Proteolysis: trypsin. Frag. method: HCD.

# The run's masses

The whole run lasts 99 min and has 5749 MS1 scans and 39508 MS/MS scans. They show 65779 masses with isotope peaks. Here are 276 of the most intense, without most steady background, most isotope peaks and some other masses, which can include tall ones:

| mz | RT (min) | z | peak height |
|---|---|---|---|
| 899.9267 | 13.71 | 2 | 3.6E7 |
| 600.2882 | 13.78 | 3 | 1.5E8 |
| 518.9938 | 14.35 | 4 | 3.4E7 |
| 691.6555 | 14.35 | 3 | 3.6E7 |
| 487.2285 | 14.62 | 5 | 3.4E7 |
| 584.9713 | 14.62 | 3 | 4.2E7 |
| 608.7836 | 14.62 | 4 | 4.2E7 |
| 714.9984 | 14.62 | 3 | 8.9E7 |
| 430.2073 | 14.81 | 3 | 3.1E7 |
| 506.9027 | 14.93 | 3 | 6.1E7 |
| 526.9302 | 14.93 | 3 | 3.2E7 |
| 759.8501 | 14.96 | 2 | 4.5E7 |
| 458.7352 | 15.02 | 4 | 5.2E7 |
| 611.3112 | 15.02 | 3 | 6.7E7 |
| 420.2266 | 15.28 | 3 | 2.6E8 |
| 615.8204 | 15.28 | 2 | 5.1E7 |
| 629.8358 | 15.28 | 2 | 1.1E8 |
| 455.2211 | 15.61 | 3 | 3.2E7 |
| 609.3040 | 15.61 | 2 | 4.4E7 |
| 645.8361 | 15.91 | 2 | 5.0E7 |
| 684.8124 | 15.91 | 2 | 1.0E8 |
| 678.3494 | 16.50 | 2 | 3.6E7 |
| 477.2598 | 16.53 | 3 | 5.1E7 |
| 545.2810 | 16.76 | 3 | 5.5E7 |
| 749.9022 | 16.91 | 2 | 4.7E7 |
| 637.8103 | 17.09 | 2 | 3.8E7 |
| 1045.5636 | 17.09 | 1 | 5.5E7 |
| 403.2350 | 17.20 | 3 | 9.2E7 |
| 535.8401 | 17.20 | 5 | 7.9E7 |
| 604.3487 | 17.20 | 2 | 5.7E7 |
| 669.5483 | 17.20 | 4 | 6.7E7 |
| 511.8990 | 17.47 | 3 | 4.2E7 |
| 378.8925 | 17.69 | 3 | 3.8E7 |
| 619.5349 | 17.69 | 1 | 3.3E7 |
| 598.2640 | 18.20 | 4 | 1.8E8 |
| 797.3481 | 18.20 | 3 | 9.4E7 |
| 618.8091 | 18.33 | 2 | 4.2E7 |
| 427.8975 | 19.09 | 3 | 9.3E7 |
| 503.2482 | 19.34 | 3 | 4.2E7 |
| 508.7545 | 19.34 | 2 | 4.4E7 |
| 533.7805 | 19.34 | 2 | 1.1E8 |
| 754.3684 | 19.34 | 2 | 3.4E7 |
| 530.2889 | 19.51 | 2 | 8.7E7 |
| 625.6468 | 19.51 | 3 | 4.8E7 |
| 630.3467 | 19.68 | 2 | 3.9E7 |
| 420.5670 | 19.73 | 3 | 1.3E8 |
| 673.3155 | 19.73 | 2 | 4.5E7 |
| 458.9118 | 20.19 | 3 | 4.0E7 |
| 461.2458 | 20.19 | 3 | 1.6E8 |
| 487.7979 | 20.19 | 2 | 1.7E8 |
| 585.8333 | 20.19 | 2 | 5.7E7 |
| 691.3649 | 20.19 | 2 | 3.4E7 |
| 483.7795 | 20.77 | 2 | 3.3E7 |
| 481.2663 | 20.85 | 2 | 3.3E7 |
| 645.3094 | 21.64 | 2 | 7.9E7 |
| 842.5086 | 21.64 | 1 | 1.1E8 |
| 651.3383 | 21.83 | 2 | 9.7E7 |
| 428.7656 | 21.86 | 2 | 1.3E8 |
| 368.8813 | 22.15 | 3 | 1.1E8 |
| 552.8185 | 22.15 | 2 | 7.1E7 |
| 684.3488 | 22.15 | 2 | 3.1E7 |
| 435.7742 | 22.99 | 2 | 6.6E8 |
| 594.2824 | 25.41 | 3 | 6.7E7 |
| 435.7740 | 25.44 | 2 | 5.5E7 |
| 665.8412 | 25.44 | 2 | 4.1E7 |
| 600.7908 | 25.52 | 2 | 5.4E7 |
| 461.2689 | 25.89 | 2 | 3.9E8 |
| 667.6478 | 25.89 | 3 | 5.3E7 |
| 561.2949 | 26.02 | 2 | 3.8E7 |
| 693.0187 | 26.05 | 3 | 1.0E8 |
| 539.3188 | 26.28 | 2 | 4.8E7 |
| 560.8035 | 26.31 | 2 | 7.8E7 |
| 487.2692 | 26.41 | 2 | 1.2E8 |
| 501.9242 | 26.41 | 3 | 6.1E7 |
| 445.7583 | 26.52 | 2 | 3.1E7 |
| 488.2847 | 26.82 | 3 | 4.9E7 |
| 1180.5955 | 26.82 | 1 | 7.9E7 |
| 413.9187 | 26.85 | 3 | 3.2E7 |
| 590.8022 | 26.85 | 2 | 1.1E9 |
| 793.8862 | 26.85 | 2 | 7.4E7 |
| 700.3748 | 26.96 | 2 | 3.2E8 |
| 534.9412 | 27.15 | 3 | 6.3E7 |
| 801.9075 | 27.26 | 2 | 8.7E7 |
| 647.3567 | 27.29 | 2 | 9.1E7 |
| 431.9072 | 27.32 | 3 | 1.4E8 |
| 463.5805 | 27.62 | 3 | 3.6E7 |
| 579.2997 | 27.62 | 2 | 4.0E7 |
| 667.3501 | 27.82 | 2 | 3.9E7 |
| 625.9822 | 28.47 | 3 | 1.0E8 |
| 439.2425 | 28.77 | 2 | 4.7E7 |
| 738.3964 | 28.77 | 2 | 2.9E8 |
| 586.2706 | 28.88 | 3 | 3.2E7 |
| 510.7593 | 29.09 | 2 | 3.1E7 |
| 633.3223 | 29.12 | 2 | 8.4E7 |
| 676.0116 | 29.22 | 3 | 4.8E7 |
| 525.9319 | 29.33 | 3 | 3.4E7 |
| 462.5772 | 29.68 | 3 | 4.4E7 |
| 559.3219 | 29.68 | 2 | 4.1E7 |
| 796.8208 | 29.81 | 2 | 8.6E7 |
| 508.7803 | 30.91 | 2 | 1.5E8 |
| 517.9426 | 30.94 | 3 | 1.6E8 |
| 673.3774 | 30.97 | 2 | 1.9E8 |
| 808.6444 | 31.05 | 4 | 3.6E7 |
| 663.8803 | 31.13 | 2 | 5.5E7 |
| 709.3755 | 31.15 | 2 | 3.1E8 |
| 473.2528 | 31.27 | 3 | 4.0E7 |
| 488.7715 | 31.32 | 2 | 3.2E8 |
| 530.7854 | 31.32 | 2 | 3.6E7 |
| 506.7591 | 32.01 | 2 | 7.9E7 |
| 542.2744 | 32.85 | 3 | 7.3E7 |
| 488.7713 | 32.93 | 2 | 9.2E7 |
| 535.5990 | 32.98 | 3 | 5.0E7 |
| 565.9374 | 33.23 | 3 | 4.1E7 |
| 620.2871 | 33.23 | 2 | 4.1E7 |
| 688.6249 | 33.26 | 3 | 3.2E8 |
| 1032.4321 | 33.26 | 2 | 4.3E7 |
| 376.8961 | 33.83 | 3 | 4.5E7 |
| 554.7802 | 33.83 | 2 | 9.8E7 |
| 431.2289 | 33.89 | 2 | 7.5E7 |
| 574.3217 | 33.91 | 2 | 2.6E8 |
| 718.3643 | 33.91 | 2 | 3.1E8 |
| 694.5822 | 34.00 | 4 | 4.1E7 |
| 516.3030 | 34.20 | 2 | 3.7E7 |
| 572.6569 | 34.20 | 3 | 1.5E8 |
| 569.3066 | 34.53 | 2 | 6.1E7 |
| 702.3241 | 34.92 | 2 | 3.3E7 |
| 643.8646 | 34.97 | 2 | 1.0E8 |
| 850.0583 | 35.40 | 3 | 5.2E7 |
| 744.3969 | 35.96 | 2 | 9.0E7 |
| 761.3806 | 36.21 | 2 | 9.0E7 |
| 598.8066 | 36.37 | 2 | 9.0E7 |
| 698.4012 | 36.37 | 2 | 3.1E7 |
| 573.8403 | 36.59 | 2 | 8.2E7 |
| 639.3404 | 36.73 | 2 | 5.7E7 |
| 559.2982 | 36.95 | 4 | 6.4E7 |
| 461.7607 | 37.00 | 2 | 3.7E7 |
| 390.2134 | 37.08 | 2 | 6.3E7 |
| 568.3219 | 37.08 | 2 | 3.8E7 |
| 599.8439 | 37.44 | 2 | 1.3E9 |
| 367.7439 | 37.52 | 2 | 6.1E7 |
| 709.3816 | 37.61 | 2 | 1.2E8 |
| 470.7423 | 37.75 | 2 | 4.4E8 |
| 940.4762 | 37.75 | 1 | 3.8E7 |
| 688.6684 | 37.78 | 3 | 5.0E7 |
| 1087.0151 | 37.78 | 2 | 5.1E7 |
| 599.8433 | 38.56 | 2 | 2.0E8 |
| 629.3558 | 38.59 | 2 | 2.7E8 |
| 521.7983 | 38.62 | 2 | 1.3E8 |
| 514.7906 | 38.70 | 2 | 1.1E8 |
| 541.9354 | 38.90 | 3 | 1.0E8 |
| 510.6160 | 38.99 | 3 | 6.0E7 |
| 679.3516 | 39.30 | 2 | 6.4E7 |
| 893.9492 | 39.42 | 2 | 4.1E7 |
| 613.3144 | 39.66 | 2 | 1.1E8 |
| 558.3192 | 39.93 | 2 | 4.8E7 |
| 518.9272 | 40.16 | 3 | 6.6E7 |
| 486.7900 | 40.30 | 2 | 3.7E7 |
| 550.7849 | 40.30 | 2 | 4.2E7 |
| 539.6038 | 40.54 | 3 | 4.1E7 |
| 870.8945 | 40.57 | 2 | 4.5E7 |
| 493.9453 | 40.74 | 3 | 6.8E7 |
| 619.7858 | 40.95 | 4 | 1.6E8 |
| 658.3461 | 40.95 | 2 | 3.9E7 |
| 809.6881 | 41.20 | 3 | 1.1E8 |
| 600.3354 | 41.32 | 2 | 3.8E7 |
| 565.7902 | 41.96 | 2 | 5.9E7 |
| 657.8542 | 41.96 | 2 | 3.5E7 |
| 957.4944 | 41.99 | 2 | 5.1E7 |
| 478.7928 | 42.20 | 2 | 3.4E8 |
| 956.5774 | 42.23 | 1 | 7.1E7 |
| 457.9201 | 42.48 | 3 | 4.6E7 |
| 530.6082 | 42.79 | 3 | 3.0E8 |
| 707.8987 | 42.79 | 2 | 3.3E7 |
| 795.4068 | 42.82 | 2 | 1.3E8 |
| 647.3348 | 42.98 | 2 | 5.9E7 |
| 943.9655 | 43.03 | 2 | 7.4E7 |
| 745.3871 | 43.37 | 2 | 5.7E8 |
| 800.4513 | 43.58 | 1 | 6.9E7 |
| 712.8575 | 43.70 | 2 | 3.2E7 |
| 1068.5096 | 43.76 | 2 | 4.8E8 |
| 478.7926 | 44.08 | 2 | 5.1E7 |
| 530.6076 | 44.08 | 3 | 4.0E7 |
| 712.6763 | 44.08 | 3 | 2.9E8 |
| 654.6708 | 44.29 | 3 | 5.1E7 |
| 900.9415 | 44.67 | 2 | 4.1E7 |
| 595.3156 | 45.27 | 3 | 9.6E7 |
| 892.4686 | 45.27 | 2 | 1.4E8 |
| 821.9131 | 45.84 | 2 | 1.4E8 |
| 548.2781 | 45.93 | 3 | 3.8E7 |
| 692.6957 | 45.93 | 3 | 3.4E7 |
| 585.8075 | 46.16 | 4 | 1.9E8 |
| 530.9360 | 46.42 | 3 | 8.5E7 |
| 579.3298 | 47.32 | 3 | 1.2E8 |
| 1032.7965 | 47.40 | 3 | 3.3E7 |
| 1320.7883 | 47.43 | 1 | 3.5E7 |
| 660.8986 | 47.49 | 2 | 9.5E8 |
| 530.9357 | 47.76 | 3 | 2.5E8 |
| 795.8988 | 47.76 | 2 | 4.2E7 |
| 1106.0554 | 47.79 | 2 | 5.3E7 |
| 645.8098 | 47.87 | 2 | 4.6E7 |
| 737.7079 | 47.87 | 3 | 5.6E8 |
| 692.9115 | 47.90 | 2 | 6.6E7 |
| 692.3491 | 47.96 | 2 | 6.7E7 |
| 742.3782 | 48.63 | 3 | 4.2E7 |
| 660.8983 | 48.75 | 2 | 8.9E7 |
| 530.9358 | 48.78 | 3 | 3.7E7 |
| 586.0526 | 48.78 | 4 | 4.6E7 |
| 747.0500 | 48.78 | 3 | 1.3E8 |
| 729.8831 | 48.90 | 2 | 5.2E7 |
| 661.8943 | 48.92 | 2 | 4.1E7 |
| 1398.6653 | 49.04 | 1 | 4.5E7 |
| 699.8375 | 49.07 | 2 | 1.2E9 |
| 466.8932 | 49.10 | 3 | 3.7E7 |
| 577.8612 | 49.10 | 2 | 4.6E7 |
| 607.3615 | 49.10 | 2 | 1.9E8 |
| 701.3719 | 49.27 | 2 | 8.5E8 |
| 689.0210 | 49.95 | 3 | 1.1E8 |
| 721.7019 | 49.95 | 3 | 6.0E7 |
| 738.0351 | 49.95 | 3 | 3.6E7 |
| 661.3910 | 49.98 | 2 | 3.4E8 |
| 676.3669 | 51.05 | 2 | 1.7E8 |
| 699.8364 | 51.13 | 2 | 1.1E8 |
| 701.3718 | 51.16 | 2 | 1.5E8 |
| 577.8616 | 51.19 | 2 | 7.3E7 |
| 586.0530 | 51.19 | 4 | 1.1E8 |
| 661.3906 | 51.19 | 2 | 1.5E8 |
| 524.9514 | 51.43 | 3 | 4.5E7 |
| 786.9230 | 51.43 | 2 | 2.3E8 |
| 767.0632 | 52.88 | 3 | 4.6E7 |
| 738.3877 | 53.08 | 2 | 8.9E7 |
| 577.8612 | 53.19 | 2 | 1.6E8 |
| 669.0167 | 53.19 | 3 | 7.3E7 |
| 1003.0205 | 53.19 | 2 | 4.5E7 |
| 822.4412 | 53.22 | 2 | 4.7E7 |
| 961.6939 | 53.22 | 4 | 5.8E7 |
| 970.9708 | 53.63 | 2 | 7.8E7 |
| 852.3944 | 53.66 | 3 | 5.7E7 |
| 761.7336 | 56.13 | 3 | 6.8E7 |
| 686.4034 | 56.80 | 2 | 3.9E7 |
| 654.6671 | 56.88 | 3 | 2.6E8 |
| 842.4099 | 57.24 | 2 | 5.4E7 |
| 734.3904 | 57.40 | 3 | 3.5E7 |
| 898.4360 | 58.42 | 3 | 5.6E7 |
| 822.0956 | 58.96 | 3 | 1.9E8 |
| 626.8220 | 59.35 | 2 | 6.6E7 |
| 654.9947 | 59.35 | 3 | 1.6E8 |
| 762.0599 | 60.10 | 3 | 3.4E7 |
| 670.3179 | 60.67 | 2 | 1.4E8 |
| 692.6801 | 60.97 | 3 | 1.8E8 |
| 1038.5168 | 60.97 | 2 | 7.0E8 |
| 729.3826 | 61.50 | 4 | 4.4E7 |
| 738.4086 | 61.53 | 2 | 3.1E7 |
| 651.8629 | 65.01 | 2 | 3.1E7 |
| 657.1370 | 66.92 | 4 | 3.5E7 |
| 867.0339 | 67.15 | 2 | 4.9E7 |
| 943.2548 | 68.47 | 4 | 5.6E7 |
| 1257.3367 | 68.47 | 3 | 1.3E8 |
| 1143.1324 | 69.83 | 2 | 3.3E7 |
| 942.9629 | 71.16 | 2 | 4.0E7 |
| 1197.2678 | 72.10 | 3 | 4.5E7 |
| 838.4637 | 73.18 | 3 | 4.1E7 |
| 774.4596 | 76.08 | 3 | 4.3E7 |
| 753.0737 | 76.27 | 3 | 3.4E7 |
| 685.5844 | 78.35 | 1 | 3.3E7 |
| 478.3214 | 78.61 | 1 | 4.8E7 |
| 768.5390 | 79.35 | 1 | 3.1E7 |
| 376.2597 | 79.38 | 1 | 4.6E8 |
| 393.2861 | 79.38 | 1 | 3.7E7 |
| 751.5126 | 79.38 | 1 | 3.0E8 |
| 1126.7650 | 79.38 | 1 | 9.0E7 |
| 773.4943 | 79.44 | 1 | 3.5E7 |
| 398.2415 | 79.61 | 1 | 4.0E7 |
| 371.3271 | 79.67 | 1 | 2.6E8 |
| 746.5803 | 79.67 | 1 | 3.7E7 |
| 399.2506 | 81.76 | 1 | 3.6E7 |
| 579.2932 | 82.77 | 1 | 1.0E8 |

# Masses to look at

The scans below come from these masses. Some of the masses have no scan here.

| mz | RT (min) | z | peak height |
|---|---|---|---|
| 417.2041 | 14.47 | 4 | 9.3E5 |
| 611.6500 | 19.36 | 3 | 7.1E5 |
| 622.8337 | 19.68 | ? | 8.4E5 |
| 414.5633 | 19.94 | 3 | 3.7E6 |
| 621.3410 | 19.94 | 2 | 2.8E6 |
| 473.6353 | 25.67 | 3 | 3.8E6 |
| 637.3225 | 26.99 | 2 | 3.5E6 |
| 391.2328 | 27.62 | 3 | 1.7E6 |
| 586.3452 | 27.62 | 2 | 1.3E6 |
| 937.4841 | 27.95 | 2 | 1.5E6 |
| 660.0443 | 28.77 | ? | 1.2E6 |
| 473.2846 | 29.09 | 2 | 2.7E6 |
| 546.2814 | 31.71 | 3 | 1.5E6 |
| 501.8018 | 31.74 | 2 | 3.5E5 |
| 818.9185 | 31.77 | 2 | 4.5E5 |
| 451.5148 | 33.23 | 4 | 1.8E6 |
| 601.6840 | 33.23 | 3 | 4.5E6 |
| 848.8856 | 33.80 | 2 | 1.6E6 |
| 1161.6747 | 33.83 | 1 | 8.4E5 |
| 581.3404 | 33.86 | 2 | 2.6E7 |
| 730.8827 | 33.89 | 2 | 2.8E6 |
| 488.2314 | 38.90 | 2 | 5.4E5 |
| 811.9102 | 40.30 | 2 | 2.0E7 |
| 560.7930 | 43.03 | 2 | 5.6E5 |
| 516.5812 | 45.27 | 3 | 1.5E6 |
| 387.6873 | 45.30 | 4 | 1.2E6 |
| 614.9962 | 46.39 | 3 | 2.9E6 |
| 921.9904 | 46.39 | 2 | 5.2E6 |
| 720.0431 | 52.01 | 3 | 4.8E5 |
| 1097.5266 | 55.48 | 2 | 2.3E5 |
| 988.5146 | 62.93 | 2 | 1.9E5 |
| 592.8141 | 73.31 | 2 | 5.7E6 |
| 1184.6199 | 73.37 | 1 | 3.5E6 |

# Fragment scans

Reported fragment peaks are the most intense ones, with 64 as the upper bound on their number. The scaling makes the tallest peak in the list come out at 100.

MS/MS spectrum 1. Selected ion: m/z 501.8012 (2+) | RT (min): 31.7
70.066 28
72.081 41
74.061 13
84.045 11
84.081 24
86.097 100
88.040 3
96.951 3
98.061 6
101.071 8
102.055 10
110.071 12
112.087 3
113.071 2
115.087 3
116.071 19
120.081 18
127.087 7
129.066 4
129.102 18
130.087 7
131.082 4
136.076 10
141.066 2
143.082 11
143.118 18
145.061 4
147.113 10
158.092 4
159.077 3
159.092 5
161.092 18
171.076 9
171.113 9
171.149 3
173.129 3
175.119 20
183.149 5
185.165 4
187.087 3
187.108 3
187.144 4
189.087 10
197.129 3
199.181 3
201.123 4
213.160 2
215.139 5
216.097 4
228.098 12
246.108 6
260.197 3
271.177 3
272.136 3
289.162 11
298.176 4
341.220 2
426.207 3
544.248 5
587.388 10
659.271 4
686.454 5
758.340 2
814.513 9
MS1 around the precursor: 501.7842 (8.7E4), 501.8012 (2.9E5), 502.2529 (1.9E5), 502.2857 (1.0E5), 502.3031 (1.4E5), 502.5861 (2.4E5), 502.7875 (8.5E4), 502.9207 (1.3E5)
Suggested sequence: TSGAVSLVLR
How sure: 99%
Interpreted peaks: imm V at 72.08, a1 at 74.06, imm L/I at 86.10, internal GA-CO at 101.07, imm R-NH3 at 112.09, internal GA at 129.07, internal AV-CO at 143.12, internal SG at 145.06, y1-NH3 at 158.09, a2 at 161.09, b2-H2O at 171.08, internal AV at 171.11, internal SL-CO at 173.13, y1 at 175.12, internal LV-CO at 185.17, internal VS at 187.11, b2 at 189.09, internal SL at 201.12, internal LV at 213.16, internal SGA at 216.10, b3-H2O at 228.10, b3 at 246.11, y2-NH3 at 271.18, y5 at 587.39, y6 at 686.45, y8 at 814.51

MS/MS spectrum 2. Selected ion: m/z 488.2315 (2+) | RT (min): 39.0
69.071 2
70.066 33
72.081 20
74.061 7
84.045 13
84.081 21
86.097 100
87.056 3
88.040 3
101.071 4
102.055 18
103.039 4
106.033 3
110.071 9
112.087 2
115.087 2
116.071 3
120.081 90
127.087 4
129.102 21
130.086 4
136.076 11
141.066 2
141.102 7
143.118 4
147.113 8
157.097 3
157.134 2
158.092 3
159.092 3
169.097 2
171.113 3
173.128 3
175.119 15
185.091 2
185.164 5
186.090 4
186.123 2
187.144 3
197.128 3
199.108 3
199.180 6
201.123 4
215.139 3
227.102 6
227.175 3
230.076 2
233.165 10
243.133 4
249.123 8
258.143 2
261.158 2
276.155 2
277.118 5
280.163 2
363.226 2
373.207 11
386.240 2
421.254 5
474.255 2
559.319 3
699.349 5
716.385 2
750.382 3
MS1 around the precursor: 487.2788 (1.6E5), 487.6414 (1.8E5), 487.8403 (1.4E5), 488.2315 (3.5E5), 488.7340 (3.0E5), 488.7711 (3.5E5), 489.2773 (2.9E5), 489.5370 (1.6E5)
Suggested sequence: FEYDFVR
How sure: 80%
Interpreted peaks: imm V at 72.08, imm E-H2O at 84.05, imm D at 88.04, imm E at 102.06, imm R-NH3 at 112.09, imm F at 120.08, imm Y at 136.08, y1-NH3 at 158.09, y1 at 175.12, a2 at 249.12, b2 at 277.12, y3 at 421.25, y5 at 699.35

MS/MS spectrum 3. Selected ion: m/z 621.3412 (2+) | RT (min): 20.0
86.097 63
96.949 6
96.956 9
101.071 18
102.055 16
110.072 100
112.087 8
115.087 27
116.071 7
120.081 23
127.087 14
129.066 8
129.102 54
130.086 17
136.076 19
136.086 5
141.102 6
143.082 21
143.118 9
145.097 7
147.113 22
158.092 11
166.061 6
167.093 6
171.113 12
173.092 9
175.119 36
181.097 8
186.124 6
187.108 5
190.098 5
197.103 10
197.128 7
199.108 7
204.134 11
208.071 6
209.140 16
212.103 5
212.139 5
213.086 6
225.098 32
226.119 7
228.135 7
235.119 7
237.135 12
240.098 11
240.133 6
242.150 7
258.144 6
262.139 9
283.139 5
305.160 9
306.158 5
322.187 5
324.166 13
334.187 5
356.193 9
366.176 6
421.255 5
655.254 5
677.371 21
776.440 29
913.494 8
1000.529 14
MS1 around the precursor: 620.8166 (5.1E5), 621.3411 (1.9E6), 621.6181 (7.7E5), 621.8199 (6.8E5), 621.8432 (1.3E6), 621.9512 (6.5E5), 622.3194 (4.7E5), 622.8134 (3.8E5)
Suggested sequence: AAVSHVQQVFR
How sure: 99%
Interpreted peaks: imm Q at 101.07, imm H at 110.07, imm R-NH3 at 112.09, a2 at 115.09, imm F at 120.08, b2 at 143.08, y1-NH3 at 158.09, y1 at 175.12, internal AVS-H2O at 240.13, b3 at 242.15, internal AVS at 258.14, y2-NH3 at 305.16, internal VSH-H2O at 306.16, y2 at 322.19, internal VSH at 324.17, internal VQQ at 356.19, y3 at 421.26, y5 at 677.37, y6 at 776.44, y7 at 913.49, y8 at 1000.53

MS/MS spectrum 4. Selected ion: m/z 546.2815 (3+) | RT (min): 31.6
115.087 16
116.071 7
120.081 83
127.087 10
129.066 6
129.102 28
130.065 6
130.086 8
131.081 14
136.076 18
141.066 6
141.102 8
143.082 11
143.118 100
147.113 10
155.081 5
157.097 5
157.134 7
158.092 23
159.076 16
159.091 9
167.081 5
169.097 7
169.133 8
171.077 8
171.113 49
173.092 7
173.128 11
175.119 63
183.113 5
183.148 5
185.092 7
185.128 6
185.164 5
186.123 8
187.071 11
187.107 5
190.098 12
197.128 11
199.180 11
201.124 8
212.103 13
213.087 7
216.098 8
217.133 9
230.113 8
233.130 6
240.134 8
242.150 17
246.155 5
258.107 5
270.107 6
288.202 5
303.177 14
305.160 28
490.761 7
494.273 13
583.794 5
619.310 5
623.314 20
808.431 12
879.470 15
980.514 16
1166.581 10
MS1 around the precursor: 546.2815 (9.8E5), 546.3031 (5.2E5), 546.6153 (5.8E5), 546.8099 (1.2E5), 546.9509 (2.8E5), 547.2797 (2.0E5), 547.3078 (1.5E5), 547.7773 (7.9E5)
Suggested sequence: GLAASAGETAK(cam)EFTAR
How sure: 90%
Interpreted peaks: internal AA-CO at 115.09, imm F at 120.08, internal AG at 129.07, internal AS-CO at 131.08, internal AS-H2O at 141.07, internal AA at 143.08, a2 at 143.12, internal TA-H2O at 155.08, internal LA-CO at 157.13, y1-NH3 at 158.09, internal AS at 159.08, b2 at 171.11, internal TA at 173.09, y1 at 175.12, internal LA at 185.13, internal GE at 187.07, internal AAS-H2O at 212.10, internal SAG at 216.10, internal AAS at 230.11, b3 at 242.15, y2 at 246.16, internal AGE at 258.11, y8 2+ at 490.76, y4 at 494.27, y10 2+ at 583.79, y11 2+ at 619.31, y5 at 623.31, y6 at 808.43, y7 at 879.47, y8 at 980.51, y10 at 1166.58

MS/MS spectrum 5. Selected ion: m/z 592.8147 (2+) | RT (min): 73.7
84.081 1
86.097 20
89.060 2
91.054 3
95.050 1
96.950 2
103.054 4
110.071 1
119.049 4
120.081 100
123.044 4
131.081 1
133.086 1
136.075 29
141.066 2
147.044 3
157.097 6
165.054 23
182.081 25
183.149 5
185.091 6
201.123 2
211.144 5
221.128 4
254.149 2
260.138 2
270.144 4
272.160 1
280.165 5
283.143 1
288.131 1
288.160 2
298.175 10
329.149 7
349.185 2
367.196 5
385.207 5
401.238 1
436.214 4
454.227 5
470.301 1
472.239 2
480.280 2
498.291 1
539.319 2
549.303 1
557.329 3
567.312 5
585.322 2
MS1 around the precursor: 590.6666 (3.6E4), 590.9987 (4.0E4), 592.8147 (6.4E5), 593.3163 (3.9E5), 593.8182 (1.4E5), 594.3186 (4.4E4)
Suggested sequence: SPLSSILGTFY
How sure: 99%
Interpreted peaks: imm L/I at 86.10, imm F at 120.08, imm Y at 136.08, a2 at 157.10, y1 at 182.08, internal PL-CO at 183.15, b2 at 185.09, internal LS at 201.12, internal PL at 211.14, internal LGT-H2O at 254.15, internal LGT at 272.16, b3-H2O at 280.17, b3 at 298.18, y2 at 329.15, b4-H2O at 367.20, b4 at 385.21, internal LSSI at 401.24, b5-H2O at 454.23, b5 at 472.24, internal PLSSI at 498.29, a6 at 557.33, b6-H2O at 567.31, b6 at 585.32

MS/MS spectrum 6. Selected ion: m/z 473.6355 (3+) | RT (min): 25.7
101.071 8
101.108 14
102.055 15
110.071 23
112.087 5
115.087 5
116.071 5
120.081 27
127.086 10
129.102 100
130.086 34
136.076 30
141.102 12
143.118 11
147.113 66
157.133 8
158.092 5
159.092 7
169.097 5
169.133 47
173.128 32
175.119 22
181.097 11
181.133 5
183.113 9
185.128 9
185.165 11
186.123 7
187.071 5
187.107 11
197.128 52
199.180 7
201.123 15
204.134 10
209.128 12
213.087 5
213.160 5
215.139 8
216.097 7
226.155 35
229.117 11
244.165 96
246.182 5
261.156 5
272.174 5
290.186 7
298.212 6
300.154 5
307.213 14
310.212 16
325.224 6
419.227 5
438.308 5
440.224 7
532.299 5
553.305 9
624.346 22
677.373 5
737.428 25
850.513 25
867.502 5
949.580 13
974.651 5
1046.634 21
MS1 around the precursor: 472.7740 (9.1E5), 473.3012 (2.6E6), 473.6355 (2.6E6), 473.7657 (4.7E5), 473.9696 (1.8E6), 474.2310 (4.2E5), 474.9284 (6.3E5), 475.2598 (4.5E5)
Suggested sequence: KPVILALARPDPK via the M+1 peak
How sure: 98%
Interpreted peaks: a1 at 101.11, imm R-NH3 at 112.09, y1-H2O at 129.10, y1-NH3 at 130.09, y1 at 147.11, b2-NH3 at 209.13, b2 at 226.16, y2 at 244.17, internal ILA at 298.21, b3-H2O at 307.21, internal PVI at 310.21, b3 at 325.22, b4 at 438.31, internal ARPD at 440.22, y8 at 867.50

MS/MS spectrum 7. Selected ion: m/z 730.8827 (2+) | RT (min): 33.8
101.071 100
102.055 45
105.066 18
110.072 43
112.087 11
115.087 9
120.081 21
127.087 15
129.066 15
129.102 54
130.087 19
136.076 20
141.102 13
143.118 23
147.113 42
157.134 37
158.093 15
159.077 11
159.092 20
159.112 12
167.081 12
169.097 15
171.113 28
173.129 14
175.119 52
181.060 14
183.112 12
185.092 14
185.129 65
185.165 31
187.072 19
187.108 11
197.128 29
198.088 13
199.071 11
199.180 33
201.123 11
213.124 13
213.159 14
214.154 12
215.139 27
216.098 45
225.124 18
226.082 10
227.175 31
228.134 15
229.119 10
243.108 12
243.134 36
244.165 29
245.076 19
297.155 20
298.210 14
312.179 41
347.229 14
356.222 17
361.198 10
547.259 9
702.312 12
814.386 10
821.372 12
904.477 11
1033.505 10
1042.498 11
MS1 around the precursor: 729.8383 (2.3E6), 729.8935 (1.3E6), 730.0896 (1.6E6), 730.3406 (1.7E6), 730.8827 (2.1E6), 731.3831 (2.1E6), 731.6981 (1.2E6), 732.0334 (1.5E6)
Suggested sequence: VSQLESDLNQSIK
How sure: 90%
Interpreted peaks: imm Q at 101.07, imm E at 102.06, y1-H2O at 129.10, y1-NH3 at 130.09, y1 at 147.11, a2 at 159.11, b2-H2O at 169.10, b2 at 187.11, b3-H2O at 297.16, y3 at 347.23, y8 at 904.48

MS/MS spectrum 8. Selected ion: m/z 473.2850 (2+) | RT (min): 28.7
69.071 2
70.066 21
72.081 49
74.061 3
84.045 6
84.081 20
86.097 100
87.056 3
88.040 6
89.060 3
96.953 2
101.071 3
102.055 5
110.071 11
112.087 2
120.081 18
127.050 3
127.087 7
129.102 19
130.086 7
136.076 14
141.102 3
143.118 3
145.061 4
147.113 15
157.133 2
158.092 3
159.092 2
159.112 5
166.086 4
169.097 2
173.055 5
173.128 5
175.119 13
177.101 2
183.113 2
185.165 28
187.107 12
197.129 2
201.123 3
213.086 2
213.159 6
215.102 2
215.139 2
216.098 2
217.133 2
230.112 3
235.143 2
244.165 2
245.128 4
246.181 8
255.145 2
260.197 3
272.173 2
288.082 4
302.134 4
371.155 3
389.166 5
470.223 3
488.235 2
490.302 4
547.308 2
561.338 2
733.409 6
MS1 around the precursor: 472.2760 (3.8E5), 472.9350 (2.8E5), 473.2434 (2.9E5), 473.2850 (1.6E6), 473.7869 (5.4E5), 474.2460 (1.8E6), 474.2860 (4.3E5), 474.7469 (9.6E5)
Suggested sequence: LVSVSDVVK
How sure: 90%
Interpreted peaks: imm V at 72.08, imm K-NH3 at 84.08, imm L/I at 86.10, imm D at 88.04, y1-H2O at 129.10, y1-NH3 at 130.09, y1 at 147.11, internal VS-CO at 159.11, internal VS-H2O at 169.10, a2 at 185.17, internal VS at 187.11, b2 at 213.16, internal DV at 215.10, y2 at 246.18, internal VSD at 302.13, internal SVSD at 389.17, y5 at 547.31, y7 at 733.41

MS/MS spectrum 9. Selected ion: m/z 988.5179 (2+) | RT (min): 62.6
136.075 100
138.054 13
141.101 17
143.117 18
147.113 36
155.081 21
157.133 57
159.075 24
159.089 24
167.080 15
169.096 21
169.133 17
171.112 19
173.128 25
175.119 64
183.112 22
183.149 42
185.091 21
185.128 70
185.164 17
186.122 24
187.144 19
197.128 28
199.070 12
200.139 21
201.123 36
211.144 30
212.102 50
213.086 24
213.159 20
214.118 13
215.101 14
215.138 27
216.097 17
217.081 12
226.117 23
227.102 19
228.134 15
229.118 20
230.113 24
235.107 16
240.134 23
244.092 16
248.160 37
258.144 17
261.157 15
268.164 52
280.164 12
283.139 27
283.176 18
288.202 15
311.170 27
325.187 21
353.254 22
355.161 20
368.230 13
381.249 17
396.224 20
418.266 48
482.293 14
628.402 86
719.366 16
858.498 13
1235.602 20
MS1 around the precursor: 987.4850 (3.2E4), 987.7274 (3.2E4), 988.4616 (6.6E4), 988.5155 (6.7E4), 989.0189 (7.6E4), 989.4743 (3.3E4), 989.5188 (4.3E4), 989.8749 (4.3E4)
Suggested sequence: ALAGTVDIDFDTEPIGITK
How sure: 85%
Interpreted peaks: y1 at 147.11, a2 at 157.13, b2 at 185.13, internal AGT-H2O at 212.10, internal AGT at 230.11, internal GTV-H2O at 240.13, y2 at 248.16, internal GTV at 258.14, internal PIG at 268.16, internal PIGI at 381.25, b5-H2O at 396.22, y4 at 418.27, internal PIGIT at 482.29, y6 at 628.40, y8 at 858.50, y11 at 1235.60

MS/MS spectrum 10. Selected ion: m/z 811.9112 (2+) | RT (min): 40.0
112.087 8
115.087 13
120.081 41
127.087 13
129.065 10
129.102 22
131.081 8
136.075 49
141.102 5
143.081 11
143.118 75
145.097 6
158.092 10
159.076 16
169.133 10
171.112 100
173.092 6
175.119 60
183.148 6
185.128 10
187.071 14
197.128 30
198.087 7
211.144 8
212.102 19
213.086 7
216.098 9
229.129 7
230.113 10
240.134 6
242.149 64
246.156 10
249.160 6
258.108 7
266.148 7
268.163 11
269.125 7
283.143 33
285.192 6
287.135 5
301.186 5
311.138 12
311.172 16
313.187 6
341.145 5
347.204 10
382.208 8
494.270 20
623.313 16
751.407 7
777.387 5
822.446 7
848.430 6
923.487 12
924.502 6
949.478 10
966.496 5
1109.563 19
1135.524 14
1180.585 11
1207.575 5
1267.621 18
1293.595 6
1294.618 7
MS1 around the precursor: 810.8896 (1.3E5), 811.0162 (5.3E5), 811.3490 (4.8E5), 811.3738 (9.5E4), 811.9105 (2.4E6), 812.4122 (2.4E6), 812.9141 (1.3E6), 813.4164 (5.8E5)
Suggested sequence: no reliable match

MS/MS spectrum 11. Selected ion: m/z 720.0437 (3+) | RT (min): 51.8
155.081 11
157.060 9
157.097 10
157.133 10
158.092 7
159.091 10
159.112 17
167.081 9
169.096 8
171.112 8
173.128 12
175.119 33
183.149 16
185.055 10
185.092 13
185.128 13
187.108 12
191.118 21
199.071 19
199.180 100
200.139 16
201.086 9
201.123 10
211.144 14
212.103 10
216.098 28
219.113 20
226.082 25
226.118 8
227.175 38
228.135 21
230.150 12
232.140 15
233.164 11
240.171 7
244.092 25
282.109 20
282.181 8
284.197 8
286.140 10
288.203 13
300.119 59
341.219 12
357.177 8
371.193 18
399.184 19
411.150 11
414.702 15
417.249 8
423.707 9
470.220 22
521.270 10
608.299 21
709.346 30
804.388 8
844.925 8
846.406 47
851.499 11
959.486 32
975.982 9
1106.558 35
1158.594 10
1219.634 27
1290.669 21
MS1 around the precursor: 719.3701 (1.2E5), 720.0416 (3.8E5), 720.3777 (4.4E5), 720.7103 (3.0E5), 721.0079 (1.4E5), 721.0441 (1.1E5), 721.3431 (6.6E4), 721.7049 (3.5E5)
Suggested sequence: LINEPSDVALFLHTSGTTSR
How sure: 99%
Interpreted peaks: y1-NH3 at 158.09, y1 at 175.12, a2 at 199.18, b2 at 227.18, internal PSD-H2O at 282.11, internal VAL at 284.20, internal DVA at 286.14, internal PSD at 300.12, b3 at 341.22, internal INE at 357.18, internal PSDV at 399.18, y8-H2O 2+ at 414.70, y8 2+ at 423.71, y5 at 521.27, y6 at 608.30, y7 at 709.35, y16 2+ at 844.93, y8 at 846.41, y9 at 959.49, y10 at 1106.56, y11 at 1219.63, y12 at 1290.67

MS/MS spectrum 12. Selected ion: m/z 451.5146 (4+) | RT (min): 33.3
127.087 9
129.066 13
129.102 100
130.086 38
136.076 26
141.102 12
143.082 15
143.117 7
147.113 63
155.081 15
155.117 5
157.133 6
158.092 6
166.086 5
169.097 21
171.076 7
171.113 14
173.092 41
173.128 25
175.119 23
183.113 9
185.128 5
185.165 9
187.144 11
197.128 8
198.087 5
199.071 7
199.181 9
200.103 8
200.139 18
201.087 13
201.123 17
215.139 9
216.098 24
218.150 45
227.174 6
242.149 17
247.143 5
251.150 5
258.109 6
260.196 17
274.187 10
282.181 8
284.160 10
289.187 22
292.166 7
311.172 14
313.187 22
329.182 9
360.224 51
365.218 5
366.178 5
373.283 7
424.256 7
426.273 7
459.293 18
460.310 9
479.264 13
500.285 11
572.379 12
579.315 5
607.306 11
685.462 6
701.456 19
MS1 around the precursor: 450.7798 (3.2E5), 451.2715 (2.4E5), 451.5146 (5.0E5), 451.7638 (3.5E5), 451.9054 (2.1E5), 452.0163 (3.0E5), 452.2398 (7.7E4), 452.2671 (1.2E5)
Suggested sequence: KYSEVKPALTNLVAAAK
How sure: 99%
Interpreted peaks: y1-H2O at 129.10, y1-NH3 at 130.09, imm Y at 136.08, y1 at 147.11, y2-H2O at 200.14, y2-NH3 at 201.12, y2 at 218.15, internal VAA at 242.15, internal PAL at 282.18, y3 at 289.19, b2 at 292.17, internal LTN-H2O at 311.17, internal VAAA at 313.19, internal LTN at 329.18, y4 at 360.22, y5 at 459.29, y6 at 572.38, a5 at 579.32, b5 at 607.31

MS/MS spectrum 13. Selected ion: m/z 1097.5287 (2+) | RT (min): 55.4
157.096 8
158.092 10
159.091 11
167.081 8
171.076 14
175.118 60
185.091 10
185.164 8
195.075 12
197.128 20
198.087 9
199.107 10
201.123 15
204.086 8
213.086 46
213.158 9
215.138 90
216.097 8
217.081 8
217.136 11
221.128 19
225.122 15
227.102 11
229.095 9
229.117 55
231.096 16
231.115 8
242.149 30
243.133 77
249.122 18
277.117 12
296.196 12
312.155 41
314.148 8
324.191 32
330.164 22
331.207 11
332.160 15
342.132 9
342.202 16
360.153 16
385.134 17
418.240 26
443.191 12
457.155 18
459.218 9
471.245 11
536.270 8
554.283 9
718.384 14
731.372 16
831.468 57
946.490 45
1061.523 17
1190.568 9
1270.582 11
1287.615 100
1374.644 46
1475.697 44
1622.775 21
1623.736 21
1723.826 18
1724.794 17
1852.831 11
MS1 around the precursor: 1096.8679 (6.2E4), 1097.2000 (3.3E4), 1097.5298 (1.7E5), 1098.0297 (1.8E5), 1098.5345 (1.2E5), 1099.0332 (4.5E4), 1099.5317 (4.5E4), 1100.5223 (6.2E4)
Suggested sequence: EIVETFTSPEDDLSNVSGVR
How sure: 99%
Interpreted peaks: internal GV at 157.10, y1-NH3 at 158.09, internal SP-H2O at 167.08, y1 at 175.12, internal SP at 185.09, internal IV-CO at 185.16, internal PE-CO at 199.11, internal LS at 201.12, internal ET-H2O at 213.09, internal IV at 213.16, a2 at 215.14, internal TF-CO at 221.13, b2-H2O at 225.12, internal PE at 227.10, internal VE at 229.12, internal ET at 231.10, internal TF-H2O at 231.12, b2 at 243.13, internal TF at 249.12, internal VET-H2O at 312.16, b3-H2O at 324.19, internal VET at 330.16, y3 at 331.21, internal PED at 342.13, b3 at 342.20, y4 at 418.24, internal PEDD at 457.16, b4 at 471.25, b5-H2O at 554.28, y7 at 718.38, y8 at 831.47, y9 at 946.49, y10 at 1061.52, y11 at 1190.57, y12-NH3 at 1270.58, y12 at 1287.62, y13 at 1374.64, y14 at 1475.70, y15 at 1622.78, y16 at 1723.83

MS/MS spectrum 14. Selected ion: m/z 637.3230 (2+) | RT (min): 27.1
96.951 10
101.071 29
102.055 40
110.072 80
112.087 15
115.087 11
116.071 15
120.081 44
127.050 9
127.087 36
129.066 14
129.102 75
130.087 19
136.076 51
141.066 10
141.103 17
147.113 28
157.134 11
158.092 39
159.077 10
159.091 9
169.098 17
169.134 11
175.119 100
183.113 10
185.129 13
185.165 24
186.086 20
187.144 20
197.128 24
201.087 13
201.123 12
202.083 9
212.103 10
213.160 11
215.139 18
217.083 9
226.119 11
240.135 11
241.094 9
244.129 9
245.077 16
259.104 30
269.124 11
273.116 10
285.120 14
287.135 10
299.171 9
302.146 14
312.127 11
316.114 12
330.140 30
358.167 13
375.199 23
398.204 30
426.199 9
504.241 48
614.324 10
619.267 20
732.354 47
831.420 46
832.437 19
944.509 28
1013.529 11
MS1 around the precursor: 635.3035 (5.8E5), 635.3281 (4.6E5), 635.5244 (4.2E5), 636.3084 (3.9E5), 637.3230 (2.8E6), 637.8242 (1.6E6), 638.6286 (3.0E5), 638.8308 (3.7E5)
Suggested sequence: GSNALVLDEAER
How sure: 99%
Interpreted peaks: imm E at 102.06, imm R-NH3 at 112.09, b2-H2O at 127.05, y1-NH3 at 158.09, y1 at 175.12, b3-H2O at 241.09, b3 at 259.10, y2-NH3 at 287.14, internal NAL at 299.17, a4 at 302.15, b4-H2O at 312.13, internal DEA at 316.11, b4 at 330.14, y3-NH3 at 358.17, y3 at 375.20, b5-NH3 at 426.20, y4 at 504.24, y5 at 619.27, y6 at 732.35, y7 at 831.42, y8 at 944.51

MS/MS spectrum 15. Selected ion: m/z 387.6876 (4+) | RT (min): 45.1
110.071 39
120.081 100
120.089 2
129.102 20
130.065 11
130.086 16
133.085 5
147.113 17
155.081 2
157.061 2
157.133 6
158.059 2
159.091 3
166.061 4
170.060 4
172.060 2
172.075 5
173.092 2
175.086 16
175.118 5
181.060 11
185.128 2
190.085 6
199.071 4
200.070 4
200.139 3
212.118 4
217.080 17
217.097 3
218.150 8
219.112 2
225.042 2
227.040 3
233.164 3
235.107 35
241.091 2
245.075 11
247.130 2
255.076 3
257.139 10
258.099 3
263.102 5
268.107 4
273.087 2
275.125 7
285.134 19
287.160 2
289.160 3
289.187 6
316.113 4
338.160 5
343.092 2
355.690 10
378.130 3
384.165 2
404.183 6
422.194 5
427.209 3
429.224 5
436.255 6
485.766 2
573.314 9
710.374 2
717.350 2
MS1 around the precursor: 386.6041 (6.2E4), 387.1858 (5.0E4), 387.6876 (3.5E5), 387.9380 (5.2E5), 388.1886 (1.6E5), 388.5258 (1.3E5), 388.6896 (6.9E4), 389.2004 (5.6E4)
Suggested sequence: DFDEALFHHFAAK
How sure: 99%
Interpreted peaks: imm H at 110.07, imm F at 120.08, y1-H2O at 129.10, y1-NH3 at 130.09, y1 at 147.11, internal AL-CO at 157.13, internal AL at 185.13, y2-H2O at 200.14, internal DE-CO at 217.08, y2 at 218.15, internal FA at 219.11, a2 at 235.11, internal DE at 245.08, internal HH-CO at 247.13, internal FH-CO at 257.14, b2 at 263.10, internal HH at 275.13, internal FH at 285.13, y5 2+ at 287.16, y3 at 289.19, internal DEA at 316.11, y6 2+ at 355.69, b3 at 378.13, internal FHH at 422.19, internal HFAA at 427.21, y7 2+ at 429.22, y4 at 436.26, y8 2+ at 485.77, y5 at 573.31, y6 at 710.37

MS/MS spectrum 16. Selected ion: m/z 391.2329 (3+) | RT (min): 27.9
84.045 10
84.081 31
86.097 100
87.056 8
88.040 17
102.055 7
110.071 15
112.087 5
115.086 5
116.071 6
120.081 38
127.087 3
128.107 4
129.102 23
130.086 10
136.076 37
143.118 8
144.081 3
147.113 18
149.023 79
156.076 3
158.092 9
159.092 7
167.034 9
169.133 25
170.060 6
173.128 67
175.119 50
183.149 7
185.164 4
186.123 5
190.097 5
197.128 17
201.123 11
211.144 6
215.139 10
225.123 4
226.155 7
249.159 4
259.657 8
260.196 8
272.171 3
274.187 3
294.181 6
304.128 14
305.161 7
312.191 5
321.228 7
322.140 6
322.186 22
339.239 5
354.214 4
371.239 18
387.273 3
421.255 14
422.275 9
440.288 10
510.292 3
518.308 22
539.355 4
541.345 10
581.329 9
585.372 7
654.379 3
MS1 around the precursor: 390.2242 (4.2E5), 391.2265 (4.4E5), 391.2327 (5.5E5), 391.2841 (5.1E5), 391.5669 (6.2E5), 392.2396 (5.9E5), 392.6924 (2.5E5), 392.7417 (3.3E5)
Suggested sequence: KPLTVDPVFR
How sure: 99%
Interpreted peaks: imm K-NH3 at 84.08, imm L/I at 86.10, imm D at 88.04, imm R-NH3 at 112.09, imm F at 120.08, y1-NH3 at 158.09, y1 at 175.12, b2 at 226.16, y4 2+ at 259.66, internal PLT-H2O at 294.18, y2-NH3 at 305.16, internal PLT at 312.19, b3-H2O at 321.23, y2 at 322.19, b3 at 339.24, y3 at 421.26, b4-H2O at 422.28, b4 at 440.29, y4 at 518.31, b5 at 539.36, b6 at 654.38

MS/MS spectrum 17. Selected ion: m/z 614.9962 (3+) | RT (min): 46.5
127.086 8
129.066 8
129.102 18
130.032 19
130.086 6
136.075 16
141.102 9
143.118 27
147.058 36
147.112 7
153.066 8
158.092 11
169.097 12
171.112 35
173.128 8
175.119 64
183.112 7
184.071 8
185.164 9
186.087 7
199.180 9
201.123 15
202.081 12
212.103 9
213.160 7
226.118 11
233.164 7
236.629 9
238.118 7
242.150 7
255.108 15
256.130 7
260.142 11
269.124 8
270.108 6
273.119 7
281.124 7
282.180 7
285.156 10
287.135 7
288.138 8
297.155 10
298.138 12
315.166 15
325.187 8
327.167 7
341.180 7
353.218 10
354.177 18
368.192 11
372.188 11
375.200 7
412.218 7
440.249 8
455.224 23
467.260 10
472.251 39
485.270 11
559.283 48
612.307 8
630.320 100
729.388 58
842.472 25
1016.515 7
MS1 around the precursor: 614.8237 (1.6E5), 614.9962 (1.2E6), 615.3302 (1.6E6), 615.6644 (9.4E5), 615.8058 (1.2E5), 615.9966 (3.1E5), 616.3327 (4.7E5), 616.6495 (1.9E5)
Suggested sequence: VANSIIGATC(pam)LVASPAER
How sure: 90%
Interpreted peaks: internal GA at 129.07, internal PA-CO at 141.10, a2 at 143.12, y1-NH3 at 158.09, internal PA at 169.10, b2 at 171.11, internal SI-CO at 173.13, y1 at 175.12, internal SI-H2O at 183.11, internal NS-H2O at 184.07, internal LV-CO at 185.16, internal AN at 186.09, internal SI at 201.12, internal NS at 202.08, internal LV at 213.16, y4 2+ at 236.63, internal ASP-H2O at 238.12, internal IGA at 242.15, internal ANS-H2O at 255.11, internal ASP at 256.13, internal C(pam)L-CO at 260.14, internal ANS at 273.12, b3 at 285.16, y2-NH3 at 287.14, internal C(pam)L at 288.14, internal NSI-H2O at 297.16, internal PAE at 298.14, internal NSI at 315.17, internal ASPA at 327.17, b4-H2O at 354.18, b4 at 372.19, y3 at 375.20, y4-NH3 at 455.22, b5-H2O at 467.26, y4 at 472.25, b5 at 485.27, y5 at 559.28, y6-H2O at 612.31, y6 at 630.32, y7 at 729.39, y8 at 842.47, y9 at 1016.52

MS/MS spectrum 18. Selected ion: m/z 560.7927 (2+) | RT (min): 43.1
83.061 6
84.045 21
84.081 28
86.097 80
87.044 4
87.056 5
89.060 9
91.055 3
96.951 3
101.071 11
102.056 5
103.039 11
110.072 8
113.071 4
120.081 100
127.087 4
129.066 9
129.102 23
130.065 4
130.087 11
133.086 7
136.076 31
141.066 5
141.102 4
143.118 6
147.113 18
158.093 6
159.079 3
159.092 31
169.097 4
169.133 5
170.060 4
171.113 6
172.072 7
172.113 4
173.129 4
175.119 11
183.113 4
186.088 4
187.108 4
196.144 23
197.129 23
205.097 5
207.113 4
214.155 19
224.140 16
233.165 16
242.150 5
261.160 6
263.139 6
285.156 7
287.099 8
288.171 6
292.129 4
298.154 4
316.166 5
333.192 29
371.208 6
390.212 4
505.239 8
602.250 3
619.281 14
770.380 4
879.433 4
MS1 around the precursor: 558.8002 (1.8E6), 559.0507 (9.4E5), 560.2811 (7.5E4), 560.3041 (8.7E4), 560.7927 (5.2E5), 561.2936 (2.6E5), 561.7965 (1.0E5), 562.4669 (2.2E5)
Suggested sequence: QLFINGDWK
How sure: 99%
Interpreted peaks: imm Q-NH3 at 84.05, imm K-NH3 at 84.08, imm L/I at 86.10, imm N at 87.06, a1 at 101.07, imm F at 120.08, y1-H2O at 129.10, y1-NH3 at 130.09, y1 at 147.11, imm W at 159.09, internal NG at 172.07, a2 at 214.16, b2-H2O at 224.14, internal LF-CO at 233.17, b2 at 242.15, internal LF at 261.16, internal ING at 285.16, internal NGD at 287.10, y2-NH3 at 316.17, y2 at 333.19, b3-H2O at 371.21, y4 at 505.24, y5-NH3 at 602.25, y5 at 619.28, b7-H2O at 770.38, y7 at 879.43

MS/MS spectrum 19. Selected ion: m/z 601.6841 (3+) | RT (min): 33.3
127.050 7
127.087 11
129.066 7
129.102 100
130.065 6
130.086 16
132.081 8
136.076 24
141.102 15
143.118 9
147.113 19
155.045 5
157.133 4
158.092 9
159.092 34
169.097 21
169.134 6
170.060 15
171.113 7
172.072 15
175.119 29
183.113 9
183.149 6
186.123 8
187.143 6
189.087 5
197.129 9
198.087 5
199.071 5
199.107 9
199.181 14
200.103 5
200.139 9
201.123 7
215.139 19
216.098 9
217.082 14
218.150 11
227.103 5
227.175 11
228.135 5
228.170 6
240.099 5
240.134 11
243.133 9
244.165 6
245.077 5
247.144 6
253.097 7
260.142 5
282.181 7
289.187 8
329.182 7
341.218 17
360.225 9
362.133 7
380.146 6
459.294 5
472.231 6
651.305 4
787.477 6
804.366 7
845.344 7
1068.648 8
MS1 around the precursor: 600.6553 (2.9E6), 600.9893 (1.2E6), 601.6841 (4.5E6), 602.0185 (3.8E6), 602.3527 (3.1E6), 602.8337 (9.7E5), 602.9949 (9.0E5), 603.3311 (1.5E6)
The same neutral mass as scan 12, at another charge and at about the same time. Shared peaks include that scan's y1, y2, y3, y4 and y5.
Suggested sequence: KYSEVKPALTNLVAAAK
How sure: 90%
Interpreted peaks: y1-H2O at 129.10, y1-NH3 at 130.09, imm Y at 136.08, y1 at 147.11, y2-H2O at 200.14, y2-NH3 at 201.12, y2 at 218.15, y3 at 289.19, y4 at 360.23, y5 at 459.29, y11 at 1068.65

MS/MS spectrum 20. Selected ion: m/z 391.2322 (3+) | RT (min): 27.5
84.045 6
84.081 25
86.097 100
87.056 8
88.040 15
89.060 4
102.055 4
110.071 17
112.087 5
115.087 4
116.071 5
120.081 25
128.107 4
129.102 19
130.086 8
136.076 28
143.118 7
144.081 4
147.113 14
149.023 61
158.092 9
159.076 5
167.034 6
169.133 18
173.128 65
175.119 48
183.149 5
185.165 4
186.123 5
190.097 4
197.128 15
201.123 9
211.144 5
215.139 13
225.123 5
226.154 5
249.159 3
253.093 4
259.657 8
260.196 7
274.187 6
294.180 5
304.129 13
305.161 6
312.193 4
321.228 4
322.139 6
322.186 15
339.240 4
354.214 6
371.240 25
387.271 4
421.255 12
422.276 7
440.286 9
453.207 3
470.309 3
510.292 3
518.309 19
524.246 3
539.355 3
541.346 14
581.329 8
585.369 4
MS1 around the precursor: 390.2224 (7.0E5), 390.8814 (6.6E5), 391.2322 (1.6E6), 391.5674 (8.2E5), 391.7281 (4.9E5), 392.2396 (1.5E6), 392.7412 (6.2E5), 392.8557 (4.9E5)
The same precursor as scan 16 and at about the same time. The peaks in common include scan 16's b3, b4, b5, y1, y2, y3, y4 and y4 2+.
Suggested sequence: KPLTVDPVFR
How sure: 99%
Interpreted peaks: imm K-NH3 at 84.08, imm L/I at 86.10, imm D at 88.04, imm R-NH3 at 112.09, imm F at 120.08, y1-NH3 at 158.09, y1 at 175.12, b2 at 226.15, y4 2+ at 259.66, internal PLT-H2O at 294.18, y2-NH3 at 305.16, internal PLT at 312.19, b3-H2O at 321.23, y2 at 322.19, b3 at 339.24, y3 at 421.26, b4-H2O at 422.28, b4 at 440.29, y4 at 518.31, b5 at 539.36

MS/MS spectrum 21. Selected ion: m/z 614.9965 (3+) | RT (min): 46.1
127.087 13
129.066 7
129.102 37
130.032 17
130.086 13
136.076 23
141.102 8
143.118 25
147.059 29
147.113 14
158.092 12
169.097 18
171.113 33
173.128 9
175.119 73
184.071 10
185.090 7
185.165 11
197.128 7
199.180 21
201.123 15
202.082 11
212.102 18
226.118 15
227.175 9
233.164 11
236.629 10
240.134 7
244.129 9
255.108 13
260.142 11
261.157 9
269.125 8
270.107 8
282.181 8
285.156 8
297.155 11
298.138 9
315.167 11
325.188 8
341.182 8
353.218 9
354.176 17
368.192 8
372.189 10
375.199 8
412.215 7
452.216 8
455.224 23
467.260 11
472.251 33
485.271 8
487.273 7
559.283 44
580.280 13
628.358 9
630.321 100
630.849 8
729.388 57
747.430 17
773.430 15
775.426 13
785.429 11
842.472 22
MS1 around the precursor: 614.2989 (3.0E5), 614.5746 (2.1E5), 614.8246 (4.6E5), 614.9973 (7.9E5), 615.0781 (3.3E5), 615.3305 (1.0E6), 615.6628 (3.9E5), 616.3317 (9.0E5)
Same precursor as scan 17 and at about the same time. Recurring here: that scan's y1, y3, y4, y4 2+, y5, y6, y7 and y8.
Suggested sequence: VANSIIGATC(pam)LVASPAER
How sure: 70%
Interpreted peaks: internal GA at 129.07, internal PA-CO at 141.10, a2 at 143.12, y1-NH3 at 158.09, internal PA at 169.10, b2 at 171.11, internal SI-CO at 173.13, y1 at 175.12, internal NS-H2O at 184.07, internal SP at 185.09, internal II-CO at 199.18, internal SI at 201.12, internal NS at 202.08, internal II at 227.18, y4 2+ at 236.63, b3 at 285.16, internal NSI-H2O at 297.16, internal PAE at 298.14, internal NSI at 315.17, b4-H2O at 354.18, b4 at 372.19, y3 at 375.20, y4-NH3 at 455.22, b5-H2O at 467.26, y4 at 472.25, b5 at 485.27, y5 at 559.28, y6 at 630.32, y7 at 729.39, y8 at 842.47

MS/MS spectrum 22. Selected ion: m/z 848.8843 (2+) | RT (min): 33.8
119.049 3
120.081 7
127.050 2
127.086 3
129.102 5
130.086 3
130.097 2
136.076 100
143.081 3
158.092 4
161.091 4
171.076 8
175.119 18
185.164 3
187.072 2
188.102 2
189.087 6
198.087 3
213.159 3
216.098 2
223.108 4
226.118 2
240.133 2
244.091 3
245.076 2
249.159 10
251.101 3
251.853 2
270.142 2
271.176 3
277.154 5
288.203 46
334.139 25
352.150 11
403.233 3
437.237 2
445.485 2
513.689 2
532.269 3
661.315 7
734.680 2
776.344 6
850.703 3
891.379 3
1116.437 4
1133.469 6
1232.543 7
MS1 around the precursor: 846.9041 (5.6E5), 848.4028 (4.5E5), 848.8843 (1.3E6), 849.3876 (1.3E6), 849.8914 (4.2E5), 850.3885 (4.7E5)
Suggested sequence: TSYLVNQDDEEDLR
How sure: 99%
Interpreted peaks: imm Y at 136.08, y1-NH3 at 158.09, a2 at 161.09, b2-H2O at 171.08, y1 at 175.12, internal LV-CO at 185.16, b2 at 189.09, internal LV at 213.16, internal QD-CO at 216.10, internal SY-CO at 223.11, internal QD at 244.09, internal DE at 245.08, internal YL-CO at 249.16, internal SY at 251.10, y2-NH3 at 271.18, internal YL at 277.15, y2 at 288.20, b3-H2O at 334.14, b3 at 352.15, y3 at 403.23, y4 at 532.27, y5 at 661.32, y6 at 776.34, y7 at 891.38, y9-NH3 at 1116.44, y9 at 1133.47, y10 at 1232.54

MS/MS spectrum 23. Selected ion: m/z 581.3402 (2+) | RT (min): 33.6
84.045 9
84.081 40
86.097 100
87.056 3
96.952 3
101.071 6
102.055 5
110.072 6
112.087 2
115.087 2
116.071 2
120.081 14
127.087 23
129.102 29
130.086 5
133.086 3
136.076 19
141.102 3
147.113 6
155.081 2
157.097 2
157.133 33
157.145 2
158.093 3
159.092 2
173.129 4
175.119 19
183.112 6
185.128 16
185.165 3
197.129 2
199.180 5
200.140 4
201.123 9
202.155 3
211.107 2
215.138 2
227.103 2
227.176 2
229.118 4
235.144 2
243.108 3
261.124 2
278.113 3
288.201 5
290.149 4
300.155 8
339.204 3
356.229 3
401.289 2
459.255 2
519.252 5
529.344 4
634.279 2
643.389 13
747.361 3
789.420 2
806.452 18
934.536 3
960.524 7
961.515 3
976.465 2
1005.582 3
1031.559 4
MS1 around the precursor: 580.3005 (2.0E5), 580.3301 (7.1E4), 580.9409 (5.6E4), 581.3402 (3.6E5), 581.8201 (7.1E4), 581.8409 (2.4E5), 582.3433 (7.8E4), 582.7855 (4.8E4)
Suggested sequence: LAK(carb)YNQLLR
How sure: 85%
Other candidates: (carb)-LAKYNQLLR [5%]
Same sequence; the site is what is uncertain.
Interpreted peaks for the leading candidate: imm Q-NH3 at 84.05, imm L/I at 86.10, imm N at 87.06, imm Q at 101.07, imm R-NH3 at 112.09, imm Y at 136.08, a2 at 157.13, y1-NH3 at 158.09, y1 at 175.12, b2 at 185.13, internal LL-CO at 199.18, internal LL at 227.18, internal NQ at 243.11, internal YN at 278.11, y2 at 288.20, b3-NH3 at 339.20, b3 at 356.23, y3 at 401.29, y4 at 529.34, y5 at 643.39, y6-NH3 at 789.42, y6 at 806.45, y7-NH3 at 960.52, y8-NH3 at 1031.56

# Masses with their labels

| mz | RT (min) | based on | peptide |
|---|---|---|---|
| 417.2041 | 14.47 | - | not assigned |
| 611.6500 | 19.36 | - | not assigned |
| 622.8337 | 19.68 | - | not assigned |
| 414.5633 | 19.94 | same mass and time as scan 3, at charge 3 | AAVSHVQQVFR |
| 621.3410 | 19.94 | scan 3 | AAVSHVQQVFR |
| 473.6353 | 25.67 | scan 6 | KPVILALARPDPK via the M+1 peak |
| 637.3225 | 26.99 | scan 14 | GSNALVLDEAER |
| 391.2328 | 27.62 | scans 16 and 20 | KPLTVDPVFR |
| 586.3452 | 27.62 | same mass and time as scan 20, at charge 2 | KPLTVDPVFR |
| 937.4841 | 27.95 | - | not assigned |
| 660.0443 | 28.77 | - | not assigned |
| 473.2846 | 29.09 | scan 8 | LVSVSDVVK |
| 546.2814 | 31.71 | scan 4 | GLAASAGETAK(cam)EFTAR |
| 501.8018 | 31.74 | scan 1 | TSGAVSLVLR |
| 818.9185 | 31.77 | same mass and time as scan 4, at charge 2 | GLAASAGETAK(cam)EFTAR |
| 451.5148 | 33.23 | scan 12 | KYSEVKPALTNLVAAAK |
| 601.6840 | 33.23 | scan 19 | KYSEVKPALTNLVAAAK |
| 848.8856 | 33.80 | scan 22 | TSYLVNQDDEEDLR |
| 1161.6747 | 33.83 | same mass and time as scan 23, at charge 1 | LAK(carb)YNQLLR (site uncertain) |
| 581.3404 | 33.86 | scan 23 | LAK(carb)YNQLLR (site uncertain) |
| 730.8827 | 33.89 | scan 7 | VSQLESDLNQSIK |
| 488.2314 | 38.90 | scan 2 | FEYDFVR (uncertain) |
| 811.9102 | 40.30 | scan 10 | not assigned |
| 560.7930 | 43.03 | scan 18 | QLFINGDWK |
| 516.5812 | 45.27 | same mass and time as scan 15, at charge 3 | DFDEALFHHFAAK |
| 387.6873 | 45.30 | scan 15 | DFDEALFHHFAAK |
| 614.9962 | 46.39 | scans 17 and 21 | VANSIIGATC(pam)LVASPAER |
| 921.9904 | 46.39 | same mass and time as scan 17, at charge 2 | VANSIIGATC(pam)LVASPAER |
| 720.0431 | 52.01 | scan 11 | LINEPSDVALFLHTSGTTSR |
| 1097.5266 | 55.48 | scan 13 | EIVETFTSPEDDLSNVSGVR |
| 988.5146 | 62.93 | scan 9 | ALAGTVDIDFDTEPIGITK |
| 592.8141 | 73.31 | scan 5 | SPLSSILGTFY |
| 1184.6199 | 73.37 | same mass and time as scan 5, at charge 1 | SPLSSILGTFY |